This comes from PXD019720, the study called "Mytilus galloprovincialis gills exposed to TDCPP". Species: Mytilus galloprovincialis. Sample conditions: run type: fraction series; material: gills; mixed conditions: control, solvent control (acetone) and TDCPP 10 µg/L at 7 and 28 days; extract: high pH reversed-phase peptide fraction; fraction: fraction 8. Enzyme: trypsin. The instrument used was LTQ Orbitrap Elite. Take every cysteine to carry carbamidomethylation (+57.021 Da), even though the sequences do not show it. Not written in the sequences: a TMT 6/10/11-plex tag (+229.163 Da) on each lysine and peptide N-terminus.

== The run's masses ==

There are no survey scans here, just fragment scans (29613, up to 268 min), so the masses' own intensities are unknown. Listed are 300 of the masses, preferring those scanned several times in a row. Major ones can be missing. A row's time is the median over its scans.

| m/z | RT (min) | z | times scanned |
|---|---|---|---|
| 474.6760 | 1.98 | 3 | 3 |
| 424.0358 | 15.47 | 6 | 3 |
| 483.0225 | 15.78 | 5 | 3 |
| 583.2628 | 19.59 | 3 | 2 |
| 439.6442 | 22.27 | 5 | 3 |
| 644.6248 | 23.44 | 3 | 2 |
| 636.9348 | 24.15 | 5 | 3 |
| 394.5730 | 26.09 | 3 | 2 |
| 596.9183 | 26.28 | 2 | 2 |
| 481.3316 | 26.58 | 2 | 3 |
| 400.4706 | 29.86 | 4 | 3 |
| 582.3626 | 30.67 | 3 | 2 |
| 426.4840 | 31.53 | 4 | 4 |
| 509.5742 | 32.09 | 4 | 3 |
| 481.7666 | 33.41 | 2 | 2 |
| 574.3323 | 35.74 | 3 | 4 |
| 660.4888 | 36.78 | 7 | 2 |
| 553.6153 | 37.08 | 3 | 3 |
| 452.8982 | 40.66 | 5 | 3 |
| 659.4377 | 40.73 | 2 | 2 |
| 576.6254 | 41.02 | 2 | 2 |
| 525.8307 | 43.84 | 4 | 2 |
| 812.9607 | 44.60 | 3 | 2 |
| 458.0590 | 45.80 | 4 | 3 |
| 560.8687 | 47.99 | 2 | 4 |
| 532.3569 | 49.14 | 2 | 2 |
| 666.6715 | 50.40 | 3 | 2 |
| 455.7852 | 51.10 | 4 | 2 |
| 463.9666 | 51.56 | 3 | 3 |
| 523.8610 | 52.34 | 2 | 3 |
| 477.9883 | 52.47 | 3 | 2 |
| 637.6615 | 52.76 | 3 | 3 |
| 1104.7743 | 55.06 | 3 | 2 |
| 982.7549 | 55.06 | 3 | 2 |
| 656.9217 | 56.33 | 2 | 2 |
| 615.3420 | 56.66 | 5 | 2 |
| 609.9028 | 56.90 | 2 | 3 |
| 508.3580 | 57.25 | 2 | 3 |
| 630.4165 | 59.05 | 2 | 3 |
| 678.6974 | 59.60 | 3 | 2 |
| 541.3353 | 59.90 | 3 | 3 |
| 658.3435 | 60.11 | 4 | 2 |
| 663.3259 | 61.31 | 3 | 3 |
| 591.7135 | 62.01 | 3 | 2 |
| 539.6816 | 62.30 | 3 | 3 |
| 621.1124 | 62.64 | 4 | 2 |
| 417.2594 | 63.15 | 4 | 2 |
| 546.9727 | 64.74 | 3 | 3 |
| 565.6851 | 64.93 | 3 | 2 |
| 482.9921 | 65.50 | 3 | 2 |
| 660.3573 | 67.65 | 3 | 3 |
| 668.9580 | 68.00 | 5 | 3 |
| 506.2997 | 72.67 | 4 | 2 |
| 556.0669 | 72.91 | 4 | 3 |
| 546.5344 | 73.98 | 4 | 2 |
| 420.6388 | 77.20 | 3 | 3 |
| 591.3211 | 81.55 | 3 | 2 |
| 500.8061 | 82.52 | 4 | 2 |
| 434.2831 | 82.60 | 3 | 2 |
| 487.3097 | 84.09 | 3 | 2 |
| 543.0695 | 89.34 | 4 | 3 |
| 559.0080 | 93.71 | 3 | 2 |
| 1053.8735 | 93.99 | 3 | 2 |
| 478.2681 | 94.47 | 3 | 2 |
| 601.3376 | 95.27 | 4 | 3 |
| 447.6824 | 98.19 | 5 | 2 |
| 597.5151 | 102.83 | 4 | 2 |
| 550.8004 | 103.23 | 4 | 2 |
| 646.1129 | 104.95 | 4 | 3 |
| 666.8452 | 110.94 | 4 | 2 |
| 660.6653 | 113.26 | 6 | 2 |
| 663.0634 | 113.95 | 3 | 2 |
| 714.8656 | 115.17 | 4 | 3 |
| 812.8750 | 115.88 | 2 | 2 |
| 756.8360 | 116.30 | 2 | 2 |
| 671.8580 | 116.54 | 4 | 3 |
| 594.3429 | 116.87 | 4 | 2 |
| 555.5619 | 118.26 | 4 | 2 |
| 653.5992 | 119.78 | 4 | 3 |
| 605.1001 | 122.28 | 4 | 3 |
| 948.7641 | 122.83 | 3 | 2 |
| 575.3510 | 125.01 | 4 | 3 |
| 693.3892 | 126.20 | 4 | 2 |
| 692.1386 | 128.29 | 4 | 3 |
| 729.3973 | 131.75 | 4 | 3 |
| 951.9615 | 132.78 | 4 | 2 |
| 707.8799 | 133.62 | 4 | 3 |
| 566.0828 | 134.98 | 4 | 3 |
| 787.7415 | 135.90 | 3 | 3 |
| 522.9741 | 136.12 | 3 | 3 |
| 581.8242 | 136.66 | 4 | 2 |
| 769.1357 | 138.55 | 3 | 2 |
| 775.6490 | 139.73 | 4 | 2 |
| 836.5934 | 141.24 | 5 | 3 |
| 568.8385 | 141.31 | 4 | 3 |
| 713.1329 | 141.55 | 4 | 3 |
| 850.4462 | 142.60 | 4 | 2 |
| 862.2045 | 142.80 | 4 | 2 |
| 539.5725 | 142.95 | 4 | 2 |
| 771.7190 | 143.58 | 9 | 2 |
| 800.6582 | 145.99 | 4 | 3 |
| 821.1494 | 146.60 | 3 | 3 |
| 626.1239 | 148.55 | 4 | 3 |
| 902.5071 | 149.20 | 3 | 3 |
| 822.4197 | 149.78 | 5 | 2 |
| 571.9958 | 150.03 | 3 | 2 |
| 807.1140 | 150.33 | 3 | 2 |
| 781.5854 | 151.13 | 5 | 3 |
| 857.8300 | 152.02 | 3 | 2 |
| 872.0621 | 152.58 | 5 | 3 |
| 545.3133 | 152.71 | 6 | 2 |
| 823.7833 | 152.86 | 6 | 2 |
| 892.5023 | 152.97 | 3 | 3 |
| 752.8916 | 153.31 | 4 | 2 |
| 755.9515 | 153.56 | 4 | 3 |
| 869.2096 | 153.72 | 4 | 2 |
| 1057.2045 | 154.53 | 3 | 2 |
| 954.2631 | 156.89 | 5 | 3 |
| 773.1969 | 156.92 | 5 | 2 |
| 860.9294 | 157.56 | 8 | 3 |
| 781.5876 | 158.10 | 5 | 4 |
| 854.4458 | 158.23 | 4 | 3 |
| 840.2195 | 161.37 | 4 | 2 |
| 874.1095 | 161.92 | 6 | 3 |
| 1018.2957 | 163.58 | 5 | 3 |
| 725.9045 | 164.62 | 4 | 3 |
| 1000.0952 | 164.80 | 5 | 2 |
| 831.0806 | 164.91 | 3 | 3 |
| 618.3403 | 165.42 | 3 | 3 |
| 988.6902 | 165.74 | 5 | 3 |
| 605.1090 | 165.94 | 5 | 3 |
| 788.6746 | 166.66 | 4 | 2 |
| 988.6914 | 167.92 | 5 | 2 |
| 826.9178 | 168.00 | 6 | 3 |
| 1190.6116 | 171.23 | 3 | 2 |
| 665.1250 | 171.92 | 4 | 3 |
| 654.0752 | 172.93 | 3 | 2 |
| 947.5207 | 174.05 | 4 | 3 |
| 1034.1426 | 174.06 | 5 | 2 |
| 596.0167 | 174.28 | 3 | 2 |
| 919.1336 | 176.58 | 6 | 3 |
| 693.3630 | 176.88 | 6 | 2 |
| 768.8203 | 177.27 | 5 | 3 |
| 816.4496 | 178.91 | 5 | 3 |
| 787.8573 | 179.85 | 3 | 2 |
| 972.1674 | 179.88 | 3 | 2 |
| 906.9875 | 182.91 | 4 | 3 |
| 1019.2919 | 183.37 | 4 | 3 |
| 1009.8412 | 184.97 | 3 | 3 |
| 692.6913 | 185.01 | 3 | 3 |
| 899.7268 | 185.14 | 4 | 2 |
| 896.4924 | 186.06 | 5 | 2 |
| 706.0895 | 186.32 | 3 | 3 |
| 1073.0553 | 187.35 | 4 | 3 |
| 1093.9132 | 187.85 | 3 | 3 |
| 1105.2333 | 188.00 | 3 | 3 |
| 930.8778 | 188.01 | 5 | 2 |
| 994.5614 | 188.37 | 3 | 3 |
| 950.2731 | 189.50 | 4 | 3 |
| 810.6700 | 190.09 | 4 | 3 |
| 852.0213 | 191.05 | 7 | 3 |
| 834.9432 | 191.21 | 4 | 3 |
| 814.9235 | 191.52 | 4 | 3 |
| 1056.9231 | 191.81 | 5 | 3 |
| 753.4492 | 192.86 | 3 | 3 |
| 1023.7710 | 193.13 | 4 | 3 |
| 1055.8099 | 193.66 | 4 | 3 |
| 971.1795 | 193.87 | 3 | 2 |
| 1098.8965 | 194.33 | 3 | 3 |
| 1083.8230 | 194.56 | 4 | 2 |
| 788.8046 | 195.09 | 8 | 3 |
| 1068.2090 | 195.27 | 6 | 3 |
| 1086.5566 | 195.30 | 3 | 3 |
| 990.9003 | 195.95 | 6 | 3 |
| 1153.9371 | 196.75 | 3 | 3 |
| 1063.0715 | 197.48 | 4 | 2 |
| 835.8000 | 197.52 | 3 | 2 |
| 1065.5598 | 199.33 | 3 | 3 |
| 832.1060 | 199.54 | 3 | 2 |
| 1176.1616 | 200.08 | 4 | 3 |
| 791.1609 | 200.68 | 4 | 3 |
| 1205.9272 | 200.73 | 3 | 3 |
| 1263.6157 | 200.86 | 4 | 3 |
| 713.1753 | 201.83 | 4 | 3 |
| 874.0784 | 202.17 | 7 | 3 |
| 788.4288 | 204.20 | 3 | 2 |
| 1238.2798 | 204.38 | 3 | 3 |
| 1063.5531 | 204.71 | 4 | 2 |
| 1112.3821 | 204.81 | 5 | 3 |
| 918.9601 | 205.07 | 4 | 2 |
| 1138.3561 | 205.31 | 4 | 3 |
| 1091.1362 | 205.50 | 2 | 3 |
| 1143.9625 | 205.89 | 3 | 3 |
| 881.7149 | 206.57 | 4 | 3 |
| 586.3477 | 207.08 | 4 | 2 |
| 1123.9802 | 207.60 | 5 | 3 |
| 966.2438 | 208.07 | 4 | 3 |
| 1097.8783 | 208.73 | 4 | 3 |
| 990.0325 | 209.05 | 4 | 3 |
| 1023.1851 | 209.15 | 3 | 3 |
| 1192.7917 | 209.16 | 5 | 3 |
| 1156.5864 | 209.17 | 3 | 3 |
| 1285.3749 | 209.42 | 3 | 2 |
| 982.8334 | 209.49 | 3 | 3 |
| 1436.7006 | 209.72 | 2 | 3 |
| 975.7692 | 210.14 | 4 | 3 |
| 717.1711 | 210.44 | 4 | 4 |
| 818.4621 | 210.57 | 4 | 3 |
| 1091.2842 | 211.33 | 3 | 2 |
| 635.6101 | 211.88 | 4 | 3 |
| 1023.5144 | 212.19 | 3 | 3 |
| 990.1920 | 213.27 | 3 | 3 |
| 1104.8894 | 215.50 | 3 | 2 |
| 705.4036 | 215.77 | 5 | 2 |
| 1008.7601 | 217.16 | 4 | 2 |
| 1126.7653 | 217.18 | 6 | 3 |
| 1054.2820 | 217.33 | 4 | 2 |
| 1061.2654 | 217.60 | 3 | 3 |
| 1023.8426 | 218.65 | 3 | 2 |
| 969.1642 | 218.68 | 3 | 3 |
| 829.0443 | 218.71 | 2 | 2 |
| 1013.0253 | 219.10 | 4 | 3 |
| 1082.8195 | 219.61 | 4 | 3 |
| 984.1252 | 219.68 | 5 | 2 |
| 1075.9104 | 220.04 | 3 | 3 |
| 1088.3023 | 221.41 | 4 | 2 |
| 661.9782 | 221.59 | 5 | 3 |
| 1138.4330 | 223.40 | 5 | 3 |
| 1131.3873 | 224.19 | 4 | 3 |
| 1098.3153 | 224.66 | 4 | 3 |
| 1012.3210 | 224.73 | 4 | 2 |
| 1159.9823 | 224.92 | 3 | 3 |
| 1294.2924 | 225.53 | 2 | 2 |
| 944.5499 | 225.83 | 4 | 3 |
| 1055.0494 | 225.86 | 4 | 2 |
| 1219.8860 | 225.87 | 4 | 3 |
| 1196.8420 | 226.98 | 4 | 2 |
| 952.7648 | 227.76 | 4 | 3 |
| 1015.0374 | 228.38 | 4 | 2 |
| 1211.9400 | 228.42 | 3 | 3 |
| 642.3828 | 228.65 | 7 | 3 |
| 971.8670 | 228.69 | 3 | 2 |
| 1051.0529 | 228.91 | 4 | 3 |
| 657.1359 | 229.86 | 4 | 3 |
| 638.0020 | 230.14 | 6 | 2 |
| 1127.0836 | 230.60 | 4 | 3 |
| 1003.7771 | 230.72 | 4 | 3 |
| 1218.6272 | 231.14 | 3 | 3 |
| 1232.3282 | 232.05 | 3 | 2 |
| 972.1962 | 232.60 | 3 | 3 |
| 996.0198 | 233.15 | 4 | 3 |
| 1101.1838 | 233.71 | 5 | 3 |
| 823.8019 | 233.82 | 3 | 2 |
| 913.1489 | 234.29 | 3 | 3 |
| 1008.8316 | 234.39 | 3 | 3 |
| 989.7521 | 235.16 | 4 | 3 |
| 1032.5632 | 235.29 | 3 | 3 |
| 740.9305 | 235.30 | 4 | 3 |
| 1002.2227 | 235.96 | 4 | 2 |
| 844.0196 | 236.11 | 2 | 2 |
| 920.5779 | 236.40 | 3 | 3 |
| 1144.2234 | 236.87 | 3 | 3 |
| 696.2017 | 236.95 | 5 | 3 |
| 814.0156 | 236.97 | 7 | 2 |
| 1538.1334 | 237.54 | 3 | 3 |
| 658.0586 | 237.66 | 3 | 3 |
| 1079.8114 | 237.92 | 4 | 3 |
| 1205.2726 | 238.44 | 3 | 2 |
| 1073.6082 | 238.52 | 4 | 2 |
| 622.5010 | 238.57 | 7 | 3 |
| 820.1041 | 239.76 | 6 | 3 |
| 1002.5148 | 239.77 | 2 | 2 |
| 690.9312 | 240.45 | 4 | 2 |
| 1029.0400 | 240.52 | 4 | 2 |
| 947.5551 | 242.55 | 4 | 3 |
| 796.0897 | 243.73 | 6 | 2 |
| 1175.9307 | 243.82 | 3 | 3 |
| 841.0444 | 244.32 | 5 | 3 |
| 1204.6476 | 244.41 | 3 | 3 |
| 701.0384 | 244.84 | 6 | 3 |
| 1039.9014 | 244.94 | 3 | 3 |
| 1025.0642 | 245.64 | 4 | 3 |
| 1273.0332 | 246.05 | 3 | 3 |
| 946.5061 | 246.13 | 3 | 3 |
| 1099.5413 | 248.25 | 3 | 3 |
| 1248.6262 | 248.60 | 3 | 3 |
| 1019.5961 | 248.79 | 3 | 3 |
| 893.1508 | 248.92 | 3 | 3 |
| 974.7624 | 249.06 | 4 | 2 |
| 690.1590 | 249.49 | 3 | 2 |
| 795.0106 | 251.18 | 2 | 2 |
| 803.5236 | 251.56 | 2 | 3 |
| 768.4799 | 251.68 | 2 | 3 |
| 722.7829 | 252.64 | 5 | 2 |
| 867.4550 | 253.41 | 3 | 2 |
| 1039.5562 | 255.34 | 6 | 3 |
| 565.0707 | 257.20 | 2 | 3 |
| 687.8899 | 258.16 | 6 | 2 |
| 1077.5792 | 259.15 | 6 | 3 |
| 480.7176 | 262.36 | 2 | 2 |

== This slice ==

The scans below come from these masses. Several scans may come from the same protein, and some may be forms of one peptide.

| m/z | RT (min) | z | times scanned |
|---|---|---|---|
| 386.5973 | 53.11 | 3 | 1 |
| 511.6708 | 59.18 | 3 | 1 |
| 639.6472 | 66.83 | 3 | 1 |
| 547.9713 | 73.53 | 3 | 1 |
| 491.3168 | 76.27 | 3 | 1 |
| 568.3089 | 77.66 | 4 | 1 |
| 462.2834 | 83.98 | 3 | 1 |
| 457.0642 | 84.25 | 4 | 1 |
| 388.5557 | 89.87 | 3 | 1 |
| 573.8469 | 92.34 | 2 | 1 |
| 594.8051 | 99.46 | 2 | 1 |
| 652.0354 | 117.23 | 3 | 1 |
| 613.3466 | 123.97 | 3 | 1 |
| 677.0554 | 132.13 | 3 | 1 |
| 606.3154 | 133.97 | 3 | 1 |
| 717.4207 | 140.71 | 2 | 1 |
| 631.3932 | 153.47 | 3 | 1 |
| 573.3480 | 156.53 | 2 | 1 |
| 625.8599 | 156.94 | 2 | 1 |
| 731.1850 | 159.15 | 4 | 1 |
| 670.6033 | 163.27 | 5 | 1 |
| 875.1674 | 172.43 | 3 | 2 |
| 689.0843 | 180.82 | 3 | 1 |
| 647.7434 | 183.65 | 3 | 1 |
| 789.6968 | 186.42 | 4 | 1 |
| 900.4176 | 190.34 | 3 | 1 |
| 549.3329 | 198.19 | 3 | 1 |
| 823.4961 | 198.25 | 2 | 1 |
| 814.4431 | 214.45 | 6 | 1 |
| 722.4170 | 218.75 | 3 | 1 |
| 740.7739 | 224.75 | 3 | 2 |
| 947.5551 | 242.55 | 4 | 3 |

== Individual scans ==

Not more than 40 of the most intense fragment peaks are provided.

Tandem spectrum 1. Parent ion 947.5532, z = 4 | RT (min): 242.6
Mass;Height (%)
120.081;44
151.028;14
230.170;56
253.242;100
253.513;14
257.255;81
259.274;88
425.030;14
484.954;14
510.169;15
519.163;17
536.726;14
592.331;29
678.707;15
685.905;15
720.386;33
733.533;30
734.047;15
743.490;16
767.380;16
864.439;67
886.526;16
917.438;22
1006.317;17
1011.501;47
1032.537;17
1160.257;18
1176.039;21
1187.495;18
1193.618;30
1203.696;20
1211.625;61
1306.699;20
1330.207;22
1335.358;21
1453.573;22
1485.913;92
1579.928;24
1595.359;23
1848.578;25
Match: NTFQSGFLSILYSIGSKPLQIWDKK
Confidence: highly likely, 90%
Next best: nothing close
Matched peaks:
120.081 → immonium F
230.170 → tag ion
592.331 → b3
720.386 → b4
733.533 → y2
864.439 → b6
1011.501 → b7
1193.618 → b9-H2O
1211.625 → b9
1306.699 → b10-H2O
1485.913 → y8

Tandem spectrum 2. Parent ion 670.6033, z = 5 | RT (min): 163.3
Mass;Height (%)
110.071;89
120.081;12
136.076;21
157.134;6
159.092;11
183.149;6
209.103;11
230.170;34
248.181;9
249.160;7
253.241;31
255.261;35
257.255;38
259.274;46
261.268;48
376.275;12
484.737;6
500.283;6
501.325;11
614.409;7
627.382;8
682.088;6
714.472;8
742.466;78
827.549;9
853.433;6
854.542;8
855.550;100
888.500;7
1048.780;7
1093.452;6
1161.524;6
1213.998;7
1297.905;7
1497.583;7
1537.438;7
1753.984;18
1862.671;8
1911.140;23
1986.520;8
Match: VATLGALHALYVPLEIREDVPEKK
Confidence: highly likely, 90%
Next best: nothing close
Matched peaks:
110.071 → immonium H
136.076 → immonium Y
209.103 → int HA
230.170 → tag ion
376.275 → y1
501.325 → b3
614.409 → b4
714.472 → a6
742.466 → b6
855.550 → b7
1911.140 → y12

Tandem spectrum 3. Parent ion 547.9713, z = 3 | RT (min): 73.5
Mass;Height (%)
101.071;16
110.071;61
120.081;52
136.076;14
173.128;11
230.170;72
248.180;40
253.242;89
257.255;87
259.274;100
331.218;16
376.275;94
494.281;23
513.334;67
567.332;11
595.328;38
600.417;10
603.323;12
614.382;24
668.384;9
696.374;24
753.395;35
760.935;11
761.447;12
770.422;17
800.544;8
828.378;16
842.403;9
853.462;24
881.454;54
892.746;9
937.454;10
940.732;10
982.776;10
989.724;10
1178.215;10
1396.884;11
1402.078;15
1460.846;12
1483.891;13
Match: TYTTGQFTHK
Confidence: almost certain, 99%
Next best: nothing close
Matched peaks:
101.071 → immonium Q
110.071 → immonium H
120.081 → immonium F
136.076 → immonium Y
230.170 → tag ion
331.218 → b1
376.275 → y1
494.281 → b2
513.334 → y2
567.332 → a3
595.328 → b3
614.382 → y3
668.384 → a4
696.374 → b4
753.395 → b5
761.447 → y4
853.462 → a6
881.454 → b6

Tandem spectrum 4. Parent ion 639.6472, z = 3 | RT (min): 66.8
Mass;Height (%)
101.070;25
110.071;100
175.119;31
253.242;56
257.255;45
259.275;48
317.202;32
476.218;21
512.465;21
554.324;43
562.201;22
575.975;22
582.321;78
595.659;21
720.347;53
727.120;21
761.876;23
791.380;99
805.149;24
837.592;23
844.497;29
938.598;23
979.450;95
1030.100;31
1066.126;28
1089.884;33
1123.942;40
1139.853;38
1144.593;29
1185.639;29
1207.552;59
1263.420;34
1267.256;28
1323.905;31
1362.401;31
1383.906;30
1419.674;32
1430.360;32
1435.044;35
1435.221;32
Match: SQHQDLGMAGSCLQR
Confidence: almost certain, 99%
Next best: nothing close
Matched peaks:
101.070 → immonium Q
110.071 → immonium H
175.119 → y1
317.202 → b1
554.324 → a3
582.321 → b3
720.347 → y6
791.380 → y7
979.450 → y9
1207.552 → y11

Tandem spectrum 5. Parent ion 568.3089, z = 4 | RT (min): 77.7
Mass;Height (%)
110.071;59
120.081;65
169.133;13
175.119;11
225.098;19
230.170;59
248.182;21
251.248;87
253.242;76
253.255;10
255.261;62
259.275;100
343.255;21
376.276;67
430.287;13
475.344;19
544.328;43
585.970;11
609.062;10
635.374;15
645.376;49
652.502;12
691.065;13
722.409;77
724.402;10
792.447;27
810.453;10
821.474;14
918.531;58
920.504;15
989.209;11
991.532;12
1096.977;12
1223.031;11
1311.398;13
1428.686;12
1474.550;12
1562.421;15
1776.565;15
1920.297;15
Match: LSNTFQAHSHPVSCVK
Confidence: almost certain, 99%
Next best: nothing close
Matched peaks:
110.071 → immonium H
120.081 → immonium F
225.098 → int HS
230.170 → tag ion
343.255 → b1
376.276 → y1
430.287 → b2
475.344 → y2
544.328 → b3
635.374 → y3
645.376 → b4
722.409 → y4
792.447 → b5
821.474 → y5
918.531 → y6
920.504 → b6
991.532 → b7

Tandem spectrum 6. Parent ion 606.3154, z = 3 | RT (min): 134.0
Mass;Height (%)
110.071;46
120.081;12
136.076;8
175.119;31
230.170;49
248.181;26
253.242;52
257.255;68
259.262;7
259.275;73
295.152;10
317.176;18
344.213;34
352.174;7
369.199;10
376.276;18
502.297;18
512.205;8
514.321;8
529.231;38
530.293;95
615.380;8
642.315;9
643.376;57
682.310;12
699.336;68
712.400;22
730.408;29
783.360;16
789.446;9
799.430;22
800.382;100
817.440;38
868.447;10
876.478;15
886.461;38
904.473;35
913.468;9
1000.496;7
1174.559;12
Match: NWLSSSLTGLCGHR
Confidence: almost certain, 99%
Next best: nothing close
Matched peaks:
110.071 → immonium H
175.119 → y1
230.170 → tag ion
295.152 → y2-NH3
344.213 → b1
352.174 → y3-NH3
369.199 → y3
502.297 → a2
512.205 → y4-NH3
529.231 → y4
530.293 → b2
615.380 → a3
642.315 → y5
643.376 → b3
682.310 → y6-NH3
699.336 → y6
712.400 → b4-H2O
730.408 → b4
783.360 → y7-NH3
789.446 → a5
799.430 → b5-H2O
800.382 → y7
817.440 → b5
876.478 → a6
886.461 → b6-H2O
904.473 → b6
913.468 → y8
1000.496 → y9
1174.559 → y11

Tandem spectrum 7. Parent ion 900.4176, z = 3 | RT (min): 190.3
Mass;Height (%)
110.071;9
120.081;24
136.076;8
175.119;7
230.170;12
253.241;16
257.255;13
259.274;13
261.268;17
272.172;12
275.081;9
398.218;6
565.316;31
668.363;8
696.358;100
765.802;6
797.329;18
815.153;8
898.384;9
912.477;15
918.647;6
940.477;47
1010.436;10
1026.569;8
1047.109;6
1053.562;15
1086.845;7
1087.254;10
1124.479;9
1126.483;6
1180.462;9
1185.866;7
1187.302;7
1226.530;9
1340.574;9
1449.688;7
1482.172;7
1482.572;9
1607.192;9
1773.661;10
Match: FSTMPFLFCNTNNVCNYANR
Confidence: highly likely, 90%
Next best: nothing close
Matched peaks:
120.081 → immonium F
136.076 → immonium Y
175.119 → y1
230.170 → tag ion
275.081 → int CN
565.316 → b3
668.363 → a4
696.358 → b4
797.329 → y6
912.477 → a6
940.477 → b6
1010.436 → y8
1053.562 → b7
1124.479 → y9
1482.572 → y12-NH3

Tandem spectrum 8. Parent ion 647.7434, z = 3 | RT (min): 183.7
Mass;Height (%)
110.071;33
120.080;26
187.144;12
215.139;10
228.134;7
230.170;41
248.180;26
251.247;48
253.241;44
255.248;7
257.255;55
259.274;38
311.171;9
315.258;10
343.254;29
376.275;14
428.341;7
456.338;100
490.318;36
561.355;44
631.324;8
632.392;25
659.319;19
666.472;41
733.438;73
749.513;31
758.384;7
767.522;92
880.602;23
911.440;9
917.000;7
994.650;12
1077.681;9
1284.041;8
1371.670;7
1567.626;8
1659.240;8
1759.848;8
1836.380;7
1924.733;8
Match: LIPITLNTITAANK
Confidence: almost certain, 99%
Next best: nothing close
Matched peaks:
187.144 → int IT-CO
215.139 → int IT
228.134 → int LN
230.170 → tag ion
315.258 → a1
343.254 → b1
376.275 → y1
428.341 → a2
456.338 → b2
490.318 → y2
561.355 → y3
632.392 → y4
666.472 → b4
733.438 → y5
749.513 → b5-H2O
767.522 → b5
880.602 → b6
994.650 → b7
1077.681 → b8-H2O

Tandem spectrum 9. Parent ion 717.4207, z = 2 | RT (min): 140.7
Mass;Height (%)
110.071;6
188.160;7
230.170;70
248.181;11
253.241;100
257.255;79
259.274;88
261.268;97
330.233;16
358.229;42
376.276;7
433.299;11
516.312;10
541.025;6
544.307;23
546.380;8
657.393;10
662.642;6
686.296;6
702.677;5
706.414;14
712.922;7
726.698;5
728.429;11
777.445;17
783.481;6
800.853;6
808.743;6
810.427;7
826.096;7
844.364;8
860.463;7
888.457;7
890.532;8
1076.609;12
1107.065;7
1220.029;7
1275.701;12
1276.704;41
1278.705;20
Match: QWIACLGK
Confidence: almost certain, 99%
Next best: nothing close
Matched peaks:
230.170 → tag ion
330.233 → a1
358.229 → b1
376.276 → y1
433.299 → y2
516.312 → a2
544.307 → b2
546.380 → y3
657.393 → b3
706.414 → y4
728.429 → b4
777.445 → y5
860.463 → a5
888.457 → b5
890.532 → y6
1076.609 → y7

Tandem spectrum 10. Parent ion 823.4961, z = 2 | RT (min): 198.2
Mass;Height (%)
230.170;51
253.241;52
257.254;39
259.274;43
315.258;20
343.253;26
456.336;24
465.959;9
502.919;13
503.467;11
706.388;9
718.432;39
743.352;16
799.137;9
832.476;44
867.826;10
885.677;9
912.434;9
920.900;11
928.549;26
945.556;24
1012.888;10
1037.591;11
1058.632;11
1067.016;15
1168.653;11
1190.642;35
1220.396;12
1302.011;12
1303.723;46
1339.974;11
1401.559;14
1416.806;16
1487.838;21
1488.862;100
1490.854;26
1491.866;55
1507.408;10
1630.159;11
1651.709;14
Match: LLFDNILLTQAR
Confidence: almost certain, 99%
Next best: nothing close
Matched peaks:
230.170 → tag ion
315.258 → a1
343.253 → b1
456.336 → b2
718.432 → b4
832.476 → b5
928.549 → y8
945.556 → b6
1058.632 → b7
1190.642 → y10
1303.723 → y11

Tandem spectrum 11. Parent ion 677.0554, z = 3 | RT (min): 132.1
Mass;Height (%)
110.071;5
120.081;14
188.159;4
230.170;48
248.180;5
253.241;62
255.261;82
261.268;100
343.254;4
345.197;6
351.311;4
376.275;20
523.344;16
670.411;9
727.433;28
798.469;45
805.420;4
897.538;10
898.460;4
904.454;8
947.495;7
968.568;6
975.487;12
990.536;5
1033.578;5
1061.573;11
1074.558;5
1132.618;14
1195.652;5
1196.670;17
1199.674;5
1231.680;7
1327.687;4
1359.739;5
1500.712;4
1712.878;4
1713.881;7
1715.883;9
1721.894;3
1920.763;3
Match: DKCGAAAVAGFFK
Confidence: almost certain, 99%
Next best: nothing close
Matched peaks:
120.081 → immonium F
230.170 → tag ion
345.197 → b1
376.275 → y1
523.344 → y2
670.411 → y3
727.433 → y4
798.469 → y5
897.538 → y6
968.568 → y7
990.536 → b5
1033.578 → a6
1061.573 → b6
1132.618 → b7
1231.680 → b8
1327.687 → y11
1359.739 → b10

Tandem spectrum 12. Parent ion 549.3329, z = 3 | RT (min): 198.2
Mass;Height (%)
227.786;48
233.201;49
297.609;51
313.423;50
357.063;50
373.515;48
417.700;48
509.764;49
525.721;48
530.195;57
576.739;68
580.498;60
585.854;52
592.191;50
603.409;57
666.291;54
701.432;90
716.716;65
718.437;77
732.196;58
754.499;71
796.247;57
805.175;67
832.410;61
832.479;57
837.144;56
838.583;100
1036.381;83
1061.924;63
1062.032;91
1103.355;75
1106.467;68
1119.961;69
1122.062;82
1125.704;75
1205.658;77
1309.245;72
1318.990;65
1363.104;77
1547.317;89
Match: LLFDNILLTQAR
Confidence: highly likely, 90%
Next best: nothing close
Matched peaks:
603.409 → b3
701.432 → y6
718.437 → b4
832.479 → b5

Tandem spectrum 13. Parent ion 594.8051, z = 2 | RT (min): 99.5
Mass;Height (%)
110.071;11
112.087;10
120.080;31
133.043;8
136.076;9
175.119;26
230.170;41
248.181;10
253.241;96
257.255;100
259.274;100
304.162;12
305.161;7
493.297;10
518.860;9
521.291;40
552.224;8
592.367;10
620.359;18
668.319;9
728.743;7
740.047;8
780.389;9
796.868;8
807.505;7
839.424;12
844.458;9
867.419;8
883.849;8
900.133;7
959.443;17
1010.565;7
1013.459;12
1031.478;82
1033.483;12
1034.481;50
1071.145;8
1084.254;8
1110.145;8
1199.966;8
Match: SGFVCSFR
Confidence: almost certain, 98%
Next best: nothing close
Matched peaks:
112.087 → immonium R-NH3
120.080 → immonium F
133.043 → immonium C(cam)
175.119 → y1
230.170 → tag ion
305.161 → y2-NH3
493.297 → a3
521.291 → b3
552.224 → y4-NH3
592.367 → a4
620.359 → b4
668.319 → y5
780.389 → b5
839.424 → a6
867.419 → b6

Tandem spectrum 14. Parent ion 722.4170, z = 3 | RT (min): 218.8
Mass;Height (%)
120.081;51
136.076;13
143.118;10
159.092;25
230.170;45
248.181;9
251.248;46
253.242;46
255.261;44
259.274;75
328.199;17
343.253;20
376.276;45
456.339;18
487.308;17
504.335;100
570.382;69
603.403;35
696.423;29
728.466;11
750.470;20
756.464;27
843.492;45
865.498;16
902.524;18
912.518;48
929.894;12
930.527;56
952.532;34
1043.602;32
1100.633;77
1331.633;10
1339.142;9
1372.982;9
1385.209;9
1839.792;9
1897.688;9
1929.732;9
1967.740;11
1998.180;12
Match: LLNWSSLGISDFVQK
Confidence: almost certain, 99%
Next best: nothing close
Matched peaks:
120.081 → immonium F
159.092 → immonium W
230.170 → tag ion
343.253 → b1
376.276 → y1
456.339 → b2
487.308 → y2-NH3
504.335 → y2
570.382 → b3
603.403 → y3
728.466 → a4
750.470 → y4
756.464 → b4
843.492 → b5
865.498 → y5
912.518 → b6-H2O
930.527 → b6
952.532 → y6
1043.602 → b7
1100.633 → b8

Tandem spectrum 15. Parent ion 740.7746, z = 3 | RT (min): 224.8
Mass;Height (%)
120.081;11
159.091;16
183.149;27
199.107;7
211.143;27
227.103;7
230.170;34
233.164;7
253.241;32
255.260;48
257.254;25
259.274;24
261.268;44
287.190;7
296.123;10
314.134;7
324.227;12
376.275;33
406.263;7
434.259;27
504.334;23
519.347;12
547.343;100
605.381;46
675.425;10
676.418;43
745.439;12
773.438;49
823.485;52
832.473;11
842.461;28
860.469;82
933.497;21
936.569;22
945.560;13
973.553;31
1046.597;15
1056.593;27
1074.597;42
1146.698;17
Match: GFLPESLTPLLFATQK
Confidence: almost certain, 99%
Next best: nothing close
Matched peaks:
120.081 → immonium F
183.149 → int LP-CO
199.107 → int TP
211.143 → int LP
227.103 → int PE
230.170 → tag ion
287.190 → b1
296.123 → int PES-H2O
314.134 → int PES
324.227 → int PLL
376.275 → y1
406.263 → a2
434.259 → b2
504.334 → y2
519.347 → a3
547.343 → b3
605.381 → y3
676.418 → y4
745.439 → a5
773.438 → b5
823.485 → y5
832.473 → a6
842.461 → b6-H2O
860.469 → b6
936.569 → y6
945.560 → a7
973.553 → b7
1056.593 → b8-H2O
1074.597 → b8
1146.698 → y8

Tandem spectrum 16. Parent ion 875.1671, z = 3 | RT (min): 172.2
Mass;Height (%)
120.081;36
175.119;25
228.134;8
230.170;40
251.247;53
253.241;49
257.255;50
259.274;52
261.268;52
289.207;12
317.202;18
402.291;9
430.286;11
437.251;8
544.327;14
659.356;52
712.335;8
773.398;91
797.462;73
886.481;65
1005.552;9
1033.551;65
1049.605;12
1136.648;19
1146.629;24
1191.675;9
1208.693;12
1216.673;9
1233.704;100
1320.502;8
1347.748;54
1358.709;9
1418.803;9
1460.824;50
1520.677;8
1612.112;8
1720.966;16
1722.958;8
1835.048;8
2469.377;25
Match: SLNDNLFILNPSLRPALQNVR
Confidence: almost certain, 99%
Next best: nothing close
Matched peaks:
120.081 → immonium F
175.119 → y1
228.134 → int LN
230.170 → tag ion
289.207 → a1
317.202 → b1
402.291 → a2
430.286 → b2
544.327 → b3
659.356 → b4
773.398 → b5
797.462 → y7
886.481 → b6
1005.552 → a7
1033.551 → b7
1136.648 → y10-NH3
1146.629 → b8
1216.673 → b20-NH3²⁺
1233.704 → y11-NH3
1347.748 → y12-NH3
1460.824 → y13-NH3

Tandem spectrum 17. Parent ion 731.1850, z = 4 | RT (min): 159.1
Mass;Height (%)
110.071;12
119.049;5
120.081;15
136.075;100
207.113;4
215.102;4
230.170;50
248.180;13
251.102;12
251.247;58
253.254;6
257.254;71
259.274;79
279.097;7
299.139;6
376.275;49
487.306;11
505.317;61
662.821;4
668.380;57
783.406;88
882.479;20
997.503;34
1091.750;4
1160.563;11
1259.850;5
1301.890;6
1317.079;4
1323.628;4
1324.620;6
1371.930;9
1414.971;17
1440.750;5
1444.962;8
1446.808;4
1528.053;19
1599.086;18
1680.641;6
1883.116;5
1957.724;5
Match: FKKPLIIAYYDVDYEK
Confidence: almost certain, 99%
Next best: nothing close
Matched peaks:
120.081 → immonium F
136.075 → immonium Y
215.102 → int DV
230.170 → tag ion
251.102 → int YD-CO
279.097 → int YD
376.275 → y1
487.306 → y2-H2O
505.317 → y2
668.380 → y3
783.406 → y4
882.479 → y5
997.503 → y6
1091.750 → b3
1160.563 → y7
1301.890 → b5
1323.628 → y8
1324.620 → y8 iso1
1414.971 → b6
1528.053 → b7
1599.086 → b8

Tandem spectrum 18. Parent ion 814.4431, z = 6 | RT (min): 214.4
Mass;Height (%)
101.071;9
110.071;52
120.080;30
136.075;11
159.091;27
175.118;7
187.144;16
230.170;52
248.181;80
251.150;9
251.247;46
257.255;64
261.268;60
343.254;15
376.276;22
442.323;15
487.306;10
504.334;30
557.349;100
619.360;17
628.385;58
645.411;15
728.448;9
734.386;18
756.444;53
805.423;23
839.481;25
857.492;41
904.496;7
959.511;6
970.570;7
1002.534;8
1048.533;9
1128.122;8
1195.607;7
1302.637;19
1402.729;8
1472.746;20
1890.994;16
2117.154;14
Match: TKLVDAQTIFTGHTSVVEDVAWHLLHESLFGSVADDQK
Confidence: about even, 60%
Next best: something unlisted, about even, 40%
Matched peaks:
101.071 → immonium Q
110.071 → immonium H
120.080 → immonium F
159.091 → immonium W
230.170 → tag ion
376.276 → y1
487.306 → y2-NH3
504.334 → y2
619.360 → y3
734.386 → y4
805.423 → y5
904.496 → y6
1048.533 → y8
1195.607 → y9

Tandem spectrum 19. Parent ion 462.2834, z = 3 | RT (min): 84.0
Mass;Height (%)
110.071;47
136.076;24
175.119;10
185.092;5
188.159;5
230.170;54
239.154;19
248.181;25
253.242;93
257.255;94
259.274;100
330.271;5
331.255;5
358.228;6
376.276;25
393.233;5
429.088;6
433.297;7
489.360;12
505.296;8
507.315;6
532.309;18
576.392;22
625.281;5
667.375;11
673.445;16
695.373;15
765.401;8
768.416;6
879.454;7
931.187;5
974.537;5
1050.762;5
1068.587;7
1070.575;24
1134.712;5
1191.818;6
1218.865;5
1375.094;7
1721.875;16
Match: YRYPSLK
Confidence: almost certain, 99%
Next best: nothing close
Matched peaks:
136.076 → immonium Y
230.170 → tag ion
376.276 → y1
393.233 → b1
489.360 → y2
532.309 → b2-NH3
576.392 → y3
673.445 → y4
695.373 → b3-NH3
879.454 → b5-NH3

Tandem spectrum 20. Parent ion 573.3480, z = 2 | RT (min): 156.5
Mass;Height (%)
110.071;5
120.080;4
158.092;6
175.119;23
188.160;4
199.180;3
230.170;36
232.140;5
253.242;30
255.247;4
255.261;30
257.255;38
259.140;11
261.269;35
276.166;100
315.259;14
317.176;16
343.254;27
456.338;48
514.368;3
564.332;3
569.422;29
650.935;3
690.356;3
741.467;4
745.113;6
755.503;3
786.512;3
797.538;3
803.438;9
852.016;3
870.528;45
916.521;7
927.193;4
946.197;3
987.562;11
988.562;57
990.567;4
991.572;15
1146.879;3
Match: LLIWDTR
Confidence: about even, 50%
Next best: ILLWDTR, about even, 50%
Matched peaks for the first candidate:
158.092 → y1-NH3
175.119 → y1
230.170 → tag ion
259.140 → y2-NH3
276.166 → y2
315.259 → a1
343.254 → b1
456.338 → b2
569.422 → b3
690.356 → y5
755.503 → b4
803.438 → y6
870.528 → b5

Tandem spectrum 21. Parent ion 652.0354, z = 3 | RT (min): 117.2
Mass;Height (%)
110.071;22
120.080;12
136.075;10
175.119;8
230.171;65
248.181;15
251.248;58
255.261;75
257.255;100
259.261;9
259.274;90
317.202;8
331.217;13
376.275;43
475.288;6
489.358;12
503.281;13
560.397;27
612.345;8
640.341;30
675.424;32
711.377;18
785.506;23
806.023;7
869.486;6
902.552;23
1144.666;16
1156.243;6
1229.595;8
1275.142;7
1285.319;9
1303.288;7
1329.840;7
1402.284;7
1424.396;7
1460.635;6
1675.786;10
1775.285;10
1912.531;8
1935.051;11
Match: SWHAQNVNIDALK
Confidence: almost certain, 99%
Next best: nothing close
Matched peaks:
110.071 → immonium H
230.171 → tag ion
317.202 → b1
376.275 → y1
475.288 → a2
489.358 → y2
503.281 → b2
560.397 → y3
612.345 → a3
640.341 → b3
675.424 → y4
711.377 → b4
902.552 → y6

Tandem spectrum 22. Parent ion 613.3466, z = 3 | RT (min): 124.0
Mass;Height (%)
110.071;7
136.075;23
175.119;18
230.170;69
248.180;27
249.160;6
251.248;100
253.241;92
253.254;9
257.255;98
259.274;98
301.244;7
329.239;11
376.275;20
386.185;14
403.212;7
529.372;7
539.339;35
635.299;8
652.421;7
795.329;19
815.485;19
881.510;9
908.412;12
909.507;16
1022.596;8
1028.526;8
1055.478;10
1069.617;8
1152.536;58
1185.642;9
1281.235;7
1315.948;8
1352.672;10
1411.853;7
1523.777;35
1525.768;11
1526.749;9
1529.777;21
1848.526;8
Match: VKPFICTMPMR
Confidence: almost certain, 99%
Next best: nothing close
Matched peaks:
175.119 → y1
230.170 → tag ion
301.244 → a1
329.239 → b1
386.185 → y3-NH3
403.212 → y3
635.299 → y5
795.329 → y6
908.412 → y7
1055.478 → y8
1152.536 → y9

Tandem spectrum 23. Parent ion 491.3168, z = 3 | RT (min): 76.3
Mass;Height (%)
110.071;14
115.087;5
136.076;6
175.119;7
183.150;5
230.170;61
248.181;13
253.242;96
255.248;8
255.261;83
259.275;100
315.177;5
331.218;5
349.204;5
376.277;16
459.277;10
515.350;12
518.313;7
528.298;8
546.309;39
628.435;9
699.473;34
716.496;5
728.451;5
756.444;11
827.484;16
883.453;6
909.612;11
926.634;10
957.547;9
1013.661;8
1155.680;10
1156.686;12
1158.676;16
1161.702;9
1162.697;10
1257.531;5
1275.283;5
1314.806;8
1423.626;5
Match: TQSPIALRK
Confidence: almost certain, 99%
Next best: nothing close
Matched peaks:
230.170 → tag ion
331.218 → b1
376.277 → y1
459.277 → b2
515.350 → y2-NH3
518.313 → a3
528.298 → b3-H2O
546.309 → b3
628.435 → y3-NH3
699.473 → y4-NH3
716.496 → y4
728.451 → a5
756.444 → b5
827.484 → b6
909.612 → y6-NH3
926.634 → y6
1013.661 → y7

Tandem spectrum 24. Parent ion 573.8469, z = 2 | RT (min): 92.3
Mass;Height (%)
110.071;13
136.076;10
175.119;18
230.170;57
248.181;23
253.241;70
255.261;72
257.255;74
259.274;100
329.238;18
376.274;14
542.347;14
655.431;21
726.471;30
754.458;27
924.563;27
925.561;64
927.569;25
Match: VVGGLAM(+15.99)VR
Confidence: highly likely, 90%
Next best: nothing close
Matched peaks:
175.119 → y1
230.170 → tag ion
329.238 → b1
542.347 → b4
655.431 → b5
726.471 → b6
754.458 → y8-CH4SO

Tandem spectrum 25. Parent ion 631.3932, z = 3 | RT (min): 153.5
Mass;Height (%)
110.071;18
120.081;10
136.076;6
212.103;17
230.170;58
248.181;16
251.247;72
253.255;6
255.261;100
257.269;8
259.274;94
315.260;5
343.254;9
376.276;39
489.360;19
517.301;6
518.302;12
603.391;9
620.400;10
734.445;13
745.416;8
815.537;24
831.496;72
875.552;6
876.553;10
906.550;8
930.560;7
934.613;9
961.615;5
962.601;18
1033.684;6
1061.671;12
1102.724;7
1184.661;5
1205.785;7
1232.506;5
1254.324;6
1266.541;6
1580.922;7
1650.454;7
Match: LKDFVPNMLK
Confidence: almost certain, 99%
Next best: nothing close
Matched peaks:
120.081 → immonium F
230.170 → tag ion
315.260 → a1
343.254 → b1
376.276 → y1
489.360 → y2
620.400 → y3
734.445 → y4
815.537 → b3
831.496 → y5
930.560 → y6
934.613 → a4
962.601 → b4
1033.684 → a5
1061.671 → b5

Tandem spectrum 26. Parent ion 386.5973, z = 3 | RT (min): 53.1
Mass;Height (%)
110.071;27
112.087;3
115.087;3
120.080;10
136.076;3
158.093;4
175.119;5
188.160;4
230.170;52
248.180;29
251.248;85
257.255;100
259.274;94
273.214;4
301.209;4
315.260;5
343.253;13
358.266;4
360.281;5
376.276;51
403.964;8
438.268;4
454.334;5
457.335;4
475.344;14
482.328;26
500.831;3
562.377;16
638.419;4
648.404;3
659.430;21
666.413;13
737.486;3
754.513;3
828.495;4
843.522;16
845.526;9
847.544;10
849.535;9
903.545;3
Match: no confident match

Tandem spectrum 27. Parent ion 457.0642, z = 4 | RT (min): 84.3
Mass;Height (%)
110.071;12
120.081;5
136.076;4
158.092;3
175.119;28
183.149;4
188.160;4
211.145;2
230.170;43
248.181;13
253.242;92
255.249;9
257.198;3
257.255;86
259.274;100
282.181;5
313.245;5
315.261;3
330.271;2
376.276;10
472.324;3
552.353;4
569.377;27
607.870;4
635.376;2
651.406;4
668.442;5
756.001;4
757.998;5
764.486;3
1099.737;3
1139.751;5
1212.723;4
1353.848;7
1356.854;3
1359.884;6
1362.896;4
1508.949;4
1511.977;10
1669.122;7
Match: KVNKVPLAIR
Confidence: highly likely, 90%
Next best: nothing close
Matched peaks:
158.092 → y1-NH3
175.119 → y1
230.170 → tag ion
472.324 → y4
552.353 → y5-NH3
569.377 → y5
668.442 → y6
1139.751 → y8

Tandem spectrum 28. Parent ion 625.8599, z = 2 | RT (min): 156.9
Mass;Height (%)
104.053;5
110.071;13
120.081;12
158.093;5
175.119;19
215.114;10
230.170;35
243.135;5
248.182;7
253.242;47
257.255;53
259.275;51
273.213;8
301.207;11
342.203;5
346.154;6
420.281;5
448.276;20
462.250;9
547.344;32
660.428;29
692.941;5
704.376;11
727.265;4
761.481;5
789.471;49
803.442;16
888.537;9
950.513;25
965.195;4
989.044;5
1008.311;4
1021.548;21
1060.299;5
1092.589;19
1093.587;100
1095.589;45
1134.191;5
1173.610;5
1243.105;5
Match: AFVRCRGR
Confidence: about even, 60%
Next best: something unlisted, about even, 40%
Matched peaks:
120.081 → immonium F
158.093 → y1-NH3
175.119 → y1
215.114 → y2-NH3
230.170 → tag ion
273.213 → a1
301.207 → b1
420.281 → a2
448.276 → b2
547.344 → b3
704.376 → y5
803.442 → y6
950.513 → y7

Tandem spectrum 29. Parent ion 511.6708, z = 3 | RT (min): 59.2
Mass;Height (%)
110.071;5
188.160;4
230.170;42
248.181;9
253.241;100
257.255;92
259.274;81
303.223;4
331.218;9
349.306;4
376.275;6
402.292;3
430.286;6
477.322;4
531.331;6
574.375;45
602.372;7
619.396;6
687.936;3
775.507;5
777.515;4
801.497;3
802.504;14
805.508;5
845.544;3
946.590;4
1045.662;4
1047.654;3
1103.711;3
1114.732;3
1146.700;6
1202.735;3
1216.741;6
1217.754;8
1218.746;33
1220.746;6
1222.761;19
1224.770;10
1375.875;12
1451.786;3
Match: TVTAKPTK
Confidence: almost certain, 99%
Next best: nothing close
Matched peaks:
230.170 → tag ion
303.223 → a1
331.218 → b1
376.275 → y1
402.292 → a2
430.286 → b2
477.322 → y2
531.331 → b3
574.375 → y3
602.372 → b4
1103.711 → y6

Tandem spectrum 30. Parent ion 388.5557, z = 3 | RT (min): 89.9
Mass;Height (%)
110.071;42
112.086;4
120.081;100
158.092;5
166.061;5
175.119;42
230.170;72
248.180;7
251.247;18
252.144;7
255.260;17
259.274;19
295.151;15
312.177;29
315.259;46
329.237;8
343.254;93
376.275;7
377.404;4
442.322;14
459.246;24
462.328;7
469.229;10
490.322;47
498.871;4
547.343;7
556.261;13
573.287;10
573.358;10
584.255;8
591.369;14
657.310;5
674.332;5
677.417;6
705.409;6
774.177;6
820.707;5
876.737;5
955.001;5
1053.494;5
Match: IFTNFHR
Confidence: almost certain, 99%
Next best: nothing close
Matched peaks:
110.071 → immonium H
112.086 → immonium R-NH3
120.081 → immonium F
158.092 → y1-NH3
175.119 → y1
230.170 → tag ion
295.151 → y2-NH3
312.177 → y2
315.259 → a1
343.254 → b1
459.246 → y3
462.328 → a2
490.322 → b2
556.261 → y4-NH3
573.287 → y4
573.358 → b3-H2O
591.369 → b3
657.310 → y5-NH3
674.332 → y5
677.417 → a4
705.409 → b4

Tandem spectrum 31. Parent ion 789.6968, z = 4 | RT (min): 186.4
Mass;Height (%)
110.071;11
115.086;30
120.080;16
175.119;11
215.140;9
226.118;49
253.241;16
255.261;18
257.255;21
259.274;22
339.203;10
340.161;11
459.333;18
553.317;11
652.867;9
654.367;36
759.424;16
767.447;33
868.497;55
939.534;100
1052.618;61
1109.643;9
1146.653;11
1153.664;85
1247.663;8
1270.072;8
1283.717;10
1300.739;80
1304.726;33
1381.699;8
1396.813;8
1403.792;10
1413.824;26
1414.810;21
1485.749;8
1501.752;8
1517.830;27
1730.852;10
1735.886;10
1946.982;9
Match: MKEDALSAVNPQLFTIATLTGHAIR
Confidence: almost certain, 99%
Next best: nothing close
Matched peaks:
110.071 → immonium H
120.080 → immonium F
175.119 → y1
215.140 → int TI
226.118 → int PQ
339.203 → int PQL
340.161 → int NPQ
553.317 → y5
652.867 → b8²⁺
654.367 → y6
759.424 → b10²⁺
767.447 → y7
868.497 → y8
939.534 → y9
1052.618 → y10
1146.653 → b6
1153.664 → y11
1283.717 → y12-NH3
1300.739 → y12
1304.726 → b8
1403.792 → b9
1413.824 → y13
1517.830 → b10

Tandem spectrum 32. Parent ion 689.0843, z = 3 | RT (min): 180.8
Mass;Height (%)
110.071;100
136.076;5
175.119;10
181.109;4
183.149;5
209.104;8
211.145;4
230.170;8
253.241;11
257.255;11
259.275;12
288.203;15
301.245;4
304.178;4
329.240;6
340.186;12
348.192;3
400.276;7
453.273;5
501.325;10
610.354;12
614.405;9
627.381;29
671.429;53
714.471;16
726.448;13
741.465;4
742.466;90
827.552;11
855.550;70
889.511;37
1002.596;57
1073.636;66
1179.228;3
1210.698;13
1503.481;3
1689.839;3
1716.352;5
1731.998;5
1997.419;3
Compared with scan 2, the neutral mass is about 1283.75 Da lighter. Recurring here: scan 2's b3, b4, b6 and b7. Shifted by that mass: scan 2's y12 to 627.381 (y5 here).
Match: VATLGALHALYVPLEIR
Confidence: almost certain, 99%
Next best: nothing close
Matched peaks:
110.071 → immonium H
136.076 → immonium Y
175.119 → y1
181.109 → int HA-CO
183.149 → int PL-CO
209.104 → int HA
211.145 → int PL
230.170 → tag ion
288.203 → y2
301.245 → a1
329.240 → b1
340.186 → int PLE
348.192 → int ALY
400.276 → b2
453.273 → int PLEI
501.325 → b3
610.354 → y5-NH3
614.405 → b4
627.381 → y5
671.429 → b5
714.471 → a6
726.448 → y6
742.466 → b6
827.552 → a7
855.550 → b7
889.511 → y7
1002.596 → y8
1073.636 → y9
1210.698 → y10

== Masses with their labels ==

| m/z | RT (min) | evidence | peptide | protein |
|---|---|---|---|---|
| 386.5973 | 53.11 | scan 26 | unlabelled | - |
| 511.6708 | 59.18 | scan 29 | TVTAKPTK | 60S ribosomal protein L29 (A0A8B6ENI6) |
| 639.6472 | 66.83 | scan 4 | SQHQDLGMAGSCLQR | Collagen, type IV, alpha (A0A8B6CLB1) |
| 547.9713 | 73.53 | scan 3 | TYTTGQFTHK | Phosphatidylinositol transfer protein N-terminal domain-containing protein (A0A8B6HP84) |
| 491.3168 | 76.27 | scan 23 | TQSPIALRK | Rootletin (A0A8B6DSH5) |
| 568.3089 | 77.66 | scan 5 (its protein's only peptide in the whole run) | LSNTFQAHSHPVSCVK | Sperm-associated antigen 16 protein (A0A8B6CBF6) (rests on one peptide) |
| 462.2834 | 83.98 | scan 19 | YRYPSLK | 60S ribosomal protein L29 (A0A8B6ENI6) |
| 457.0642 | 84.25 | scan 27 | KVNKVPLAIR | Dynein heavy chain, axonemal (A0A8B6E1I1) |
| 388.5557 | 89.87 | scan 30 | IFTNFHR | Phosphatidylinositol transfer protein N-terminal domain-containing protein (A0A8B6HP84) |
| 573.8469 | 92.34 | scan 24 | VVGGLAM(+15.99)VR | Leucyl aminopeptidase (A0A8B6EFR5) |
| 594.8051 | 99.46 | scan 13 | SGFVCSFR | Apolipoprotein (A0A3L5TUH3) |
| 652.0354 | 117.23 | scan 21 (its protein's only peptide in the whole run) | SWHAQNVNIDALK | Glutamate carboxypeptidase 2 (A0A8B6F005) (rests on one peptide) |
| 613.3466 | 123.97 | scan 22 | VKPFICTMPMR | CFA20 domain-containing protein (A0A8B6G720) |
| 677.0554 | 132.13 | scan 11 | DKCGAAAVAGFFK | Leucyl aminopeptidase (A0A8B6EFR5) |
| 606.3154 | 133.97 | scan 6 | NWLSSSLTGLCGHR | Protein disulfide-isomerase (A0A8B6G1S8) |
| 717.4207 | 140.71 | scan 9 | QWIACLGK | Dynein heavy chain, axonemal (A0A8B6GIV2) |
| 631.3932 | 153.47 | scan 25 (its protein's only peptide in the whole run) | LKDFVPNMLK | Uncharacterized protein (A0A8B6D6S3) (rests on one peptide) |
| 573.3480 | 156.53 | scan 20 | LLIWDTR (I or L uncertain) | Histone-binding protein RBBP4 (A0A8B6CKZ5) |
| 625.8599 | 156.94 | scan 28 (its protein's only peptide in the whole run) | AFVRCRGR (uncertain) | Uncharacterized protein (A0A8B6H8T1), if the peptide is right (rests on one peptide) |
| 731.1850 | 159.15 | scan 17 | FKKPLIIAYYDVDYEK | Protein disulfide-isomerase (A0A8B6G1S8) |
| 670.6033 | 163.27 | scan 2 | VATLGALHALYVPLEIREDVPEKK | Leucyl aminopeptidase (A0A8B6EFR5) |
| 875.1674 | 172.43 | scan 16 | SLNDNLFILNPSLRPALQNVR | Dynein heavy chain, axonemal (A0A8B6E1I1) |
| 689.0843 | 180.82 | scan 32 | VATLGALHALYVPLEIR | Leucyl aminopeptidase (A0A8B6EFR5) |
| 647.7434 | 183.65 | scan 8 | LIPITLNTITAANK | Electron transfer flavoprotein subunit alpha (A0A8B6GN87) |
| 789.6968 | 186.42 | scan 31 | MKEDALSAVNPQLFTIATLTGHAIR | Leucyl aminopeptidase (A0A8B6EFR5) |
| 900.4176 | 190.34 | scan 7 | FSTMPFLFCNTNNVCNYANR | Collagen, type IV, alpha (A0A8B6CLB1) |
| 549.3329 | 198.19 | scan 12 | LLFDNILLTQAR | Uncharacterized protein (A0A8B6C383) |
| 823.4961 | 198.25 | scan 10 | LLFDNILLTQAR | Uncharacterized protein (A0A8B6C383) |
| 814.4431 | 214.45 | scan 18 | TKLVDAQTIFTGHTSVVEDVAWHLLHESLFGSVADDQK (uncertain) | Histone-binding protein RBBP4 (A0A8B6CKZ5), if the peptide is right |
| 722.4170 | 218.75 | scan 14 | LLNWSSLGISDFVQK | Dynein heavy chain, axonemal (A0A8B6GIV2) |
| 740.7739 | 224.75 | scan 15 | GFLPESLTPLLFATQK | Electron transfer flavoprotein subunit alpha (A0A8B6GN87) |
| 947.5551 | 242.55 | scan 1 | NTFQSGFLSILYSIGSKPLQIWDKK | CFA20 domain-containing protein (A0A8B6G720) |

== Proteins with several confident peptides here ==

- Scans 1 and 22: 2 peptides of CFA20 domain-containing protein (MGAL_10B003809, A0A8B6G720). These scans cover residues 4-28 and 114-124 of its 195 residues.
- Scans 2, 11, 24, 31 and 32: 5 peptides of Leucyl aminopeptidase (MGAL_10B063438, A0A8B6EFR5). These scans cover residues 126-149, 289-301, 313-321 and 363-387 of its 518 residues.
- Scans 3 and 30: 2 peptides of Phosphatidylinositol transfer protein N-terminal domain-containing protein (MGAL_10B017931, A0A8B6HP84). These scans cover residues 53-62 and 217-223 of its 270 residues.
- Scans 4 and 7: 2 peptides of Collagen, type IV, alpha (MGAL_10B042321, A0A8B6CLB1). These scans cover residues 1325-1359 of its 2212 residues.
- Scans 6 and 17: 2 peptides of Protein disulfide-isomerase (MGAL_10B041861, A0A8B6G1S8). These scans cover residues 224-237 and 245-260 of its 492 residues.
- Scans 8 and 15: 2 peptides of Electron transfer flavoprotein subunit alpha (MGAL_10B018844, A0A8B6GN87). These scans cover residues 35-48 and 88-103 of its 336 residues.
- Scans 9 and 14: 2 peptides of Dynein heavy chain, axonemal (MGAL_10B050010, A0A8B6GIV2). These scans cover residues 417-431 and 735-742 of its 1147 residues.
- Scans 16 and 27: 2 peptides of Dynein heavy chain, axonemal (MGAL_10B071738, A0A8B6E1I1). These scans cover residues 317-337 and 1183-1192 of its 4170 residues.
- Scans 19 and 29: 2 peptides of 60S ribosomal protein L29 (MGAL_10B023675, A0A8B6ENI6). These scans cover residues 27-33 and 52-59 of its 59 residues.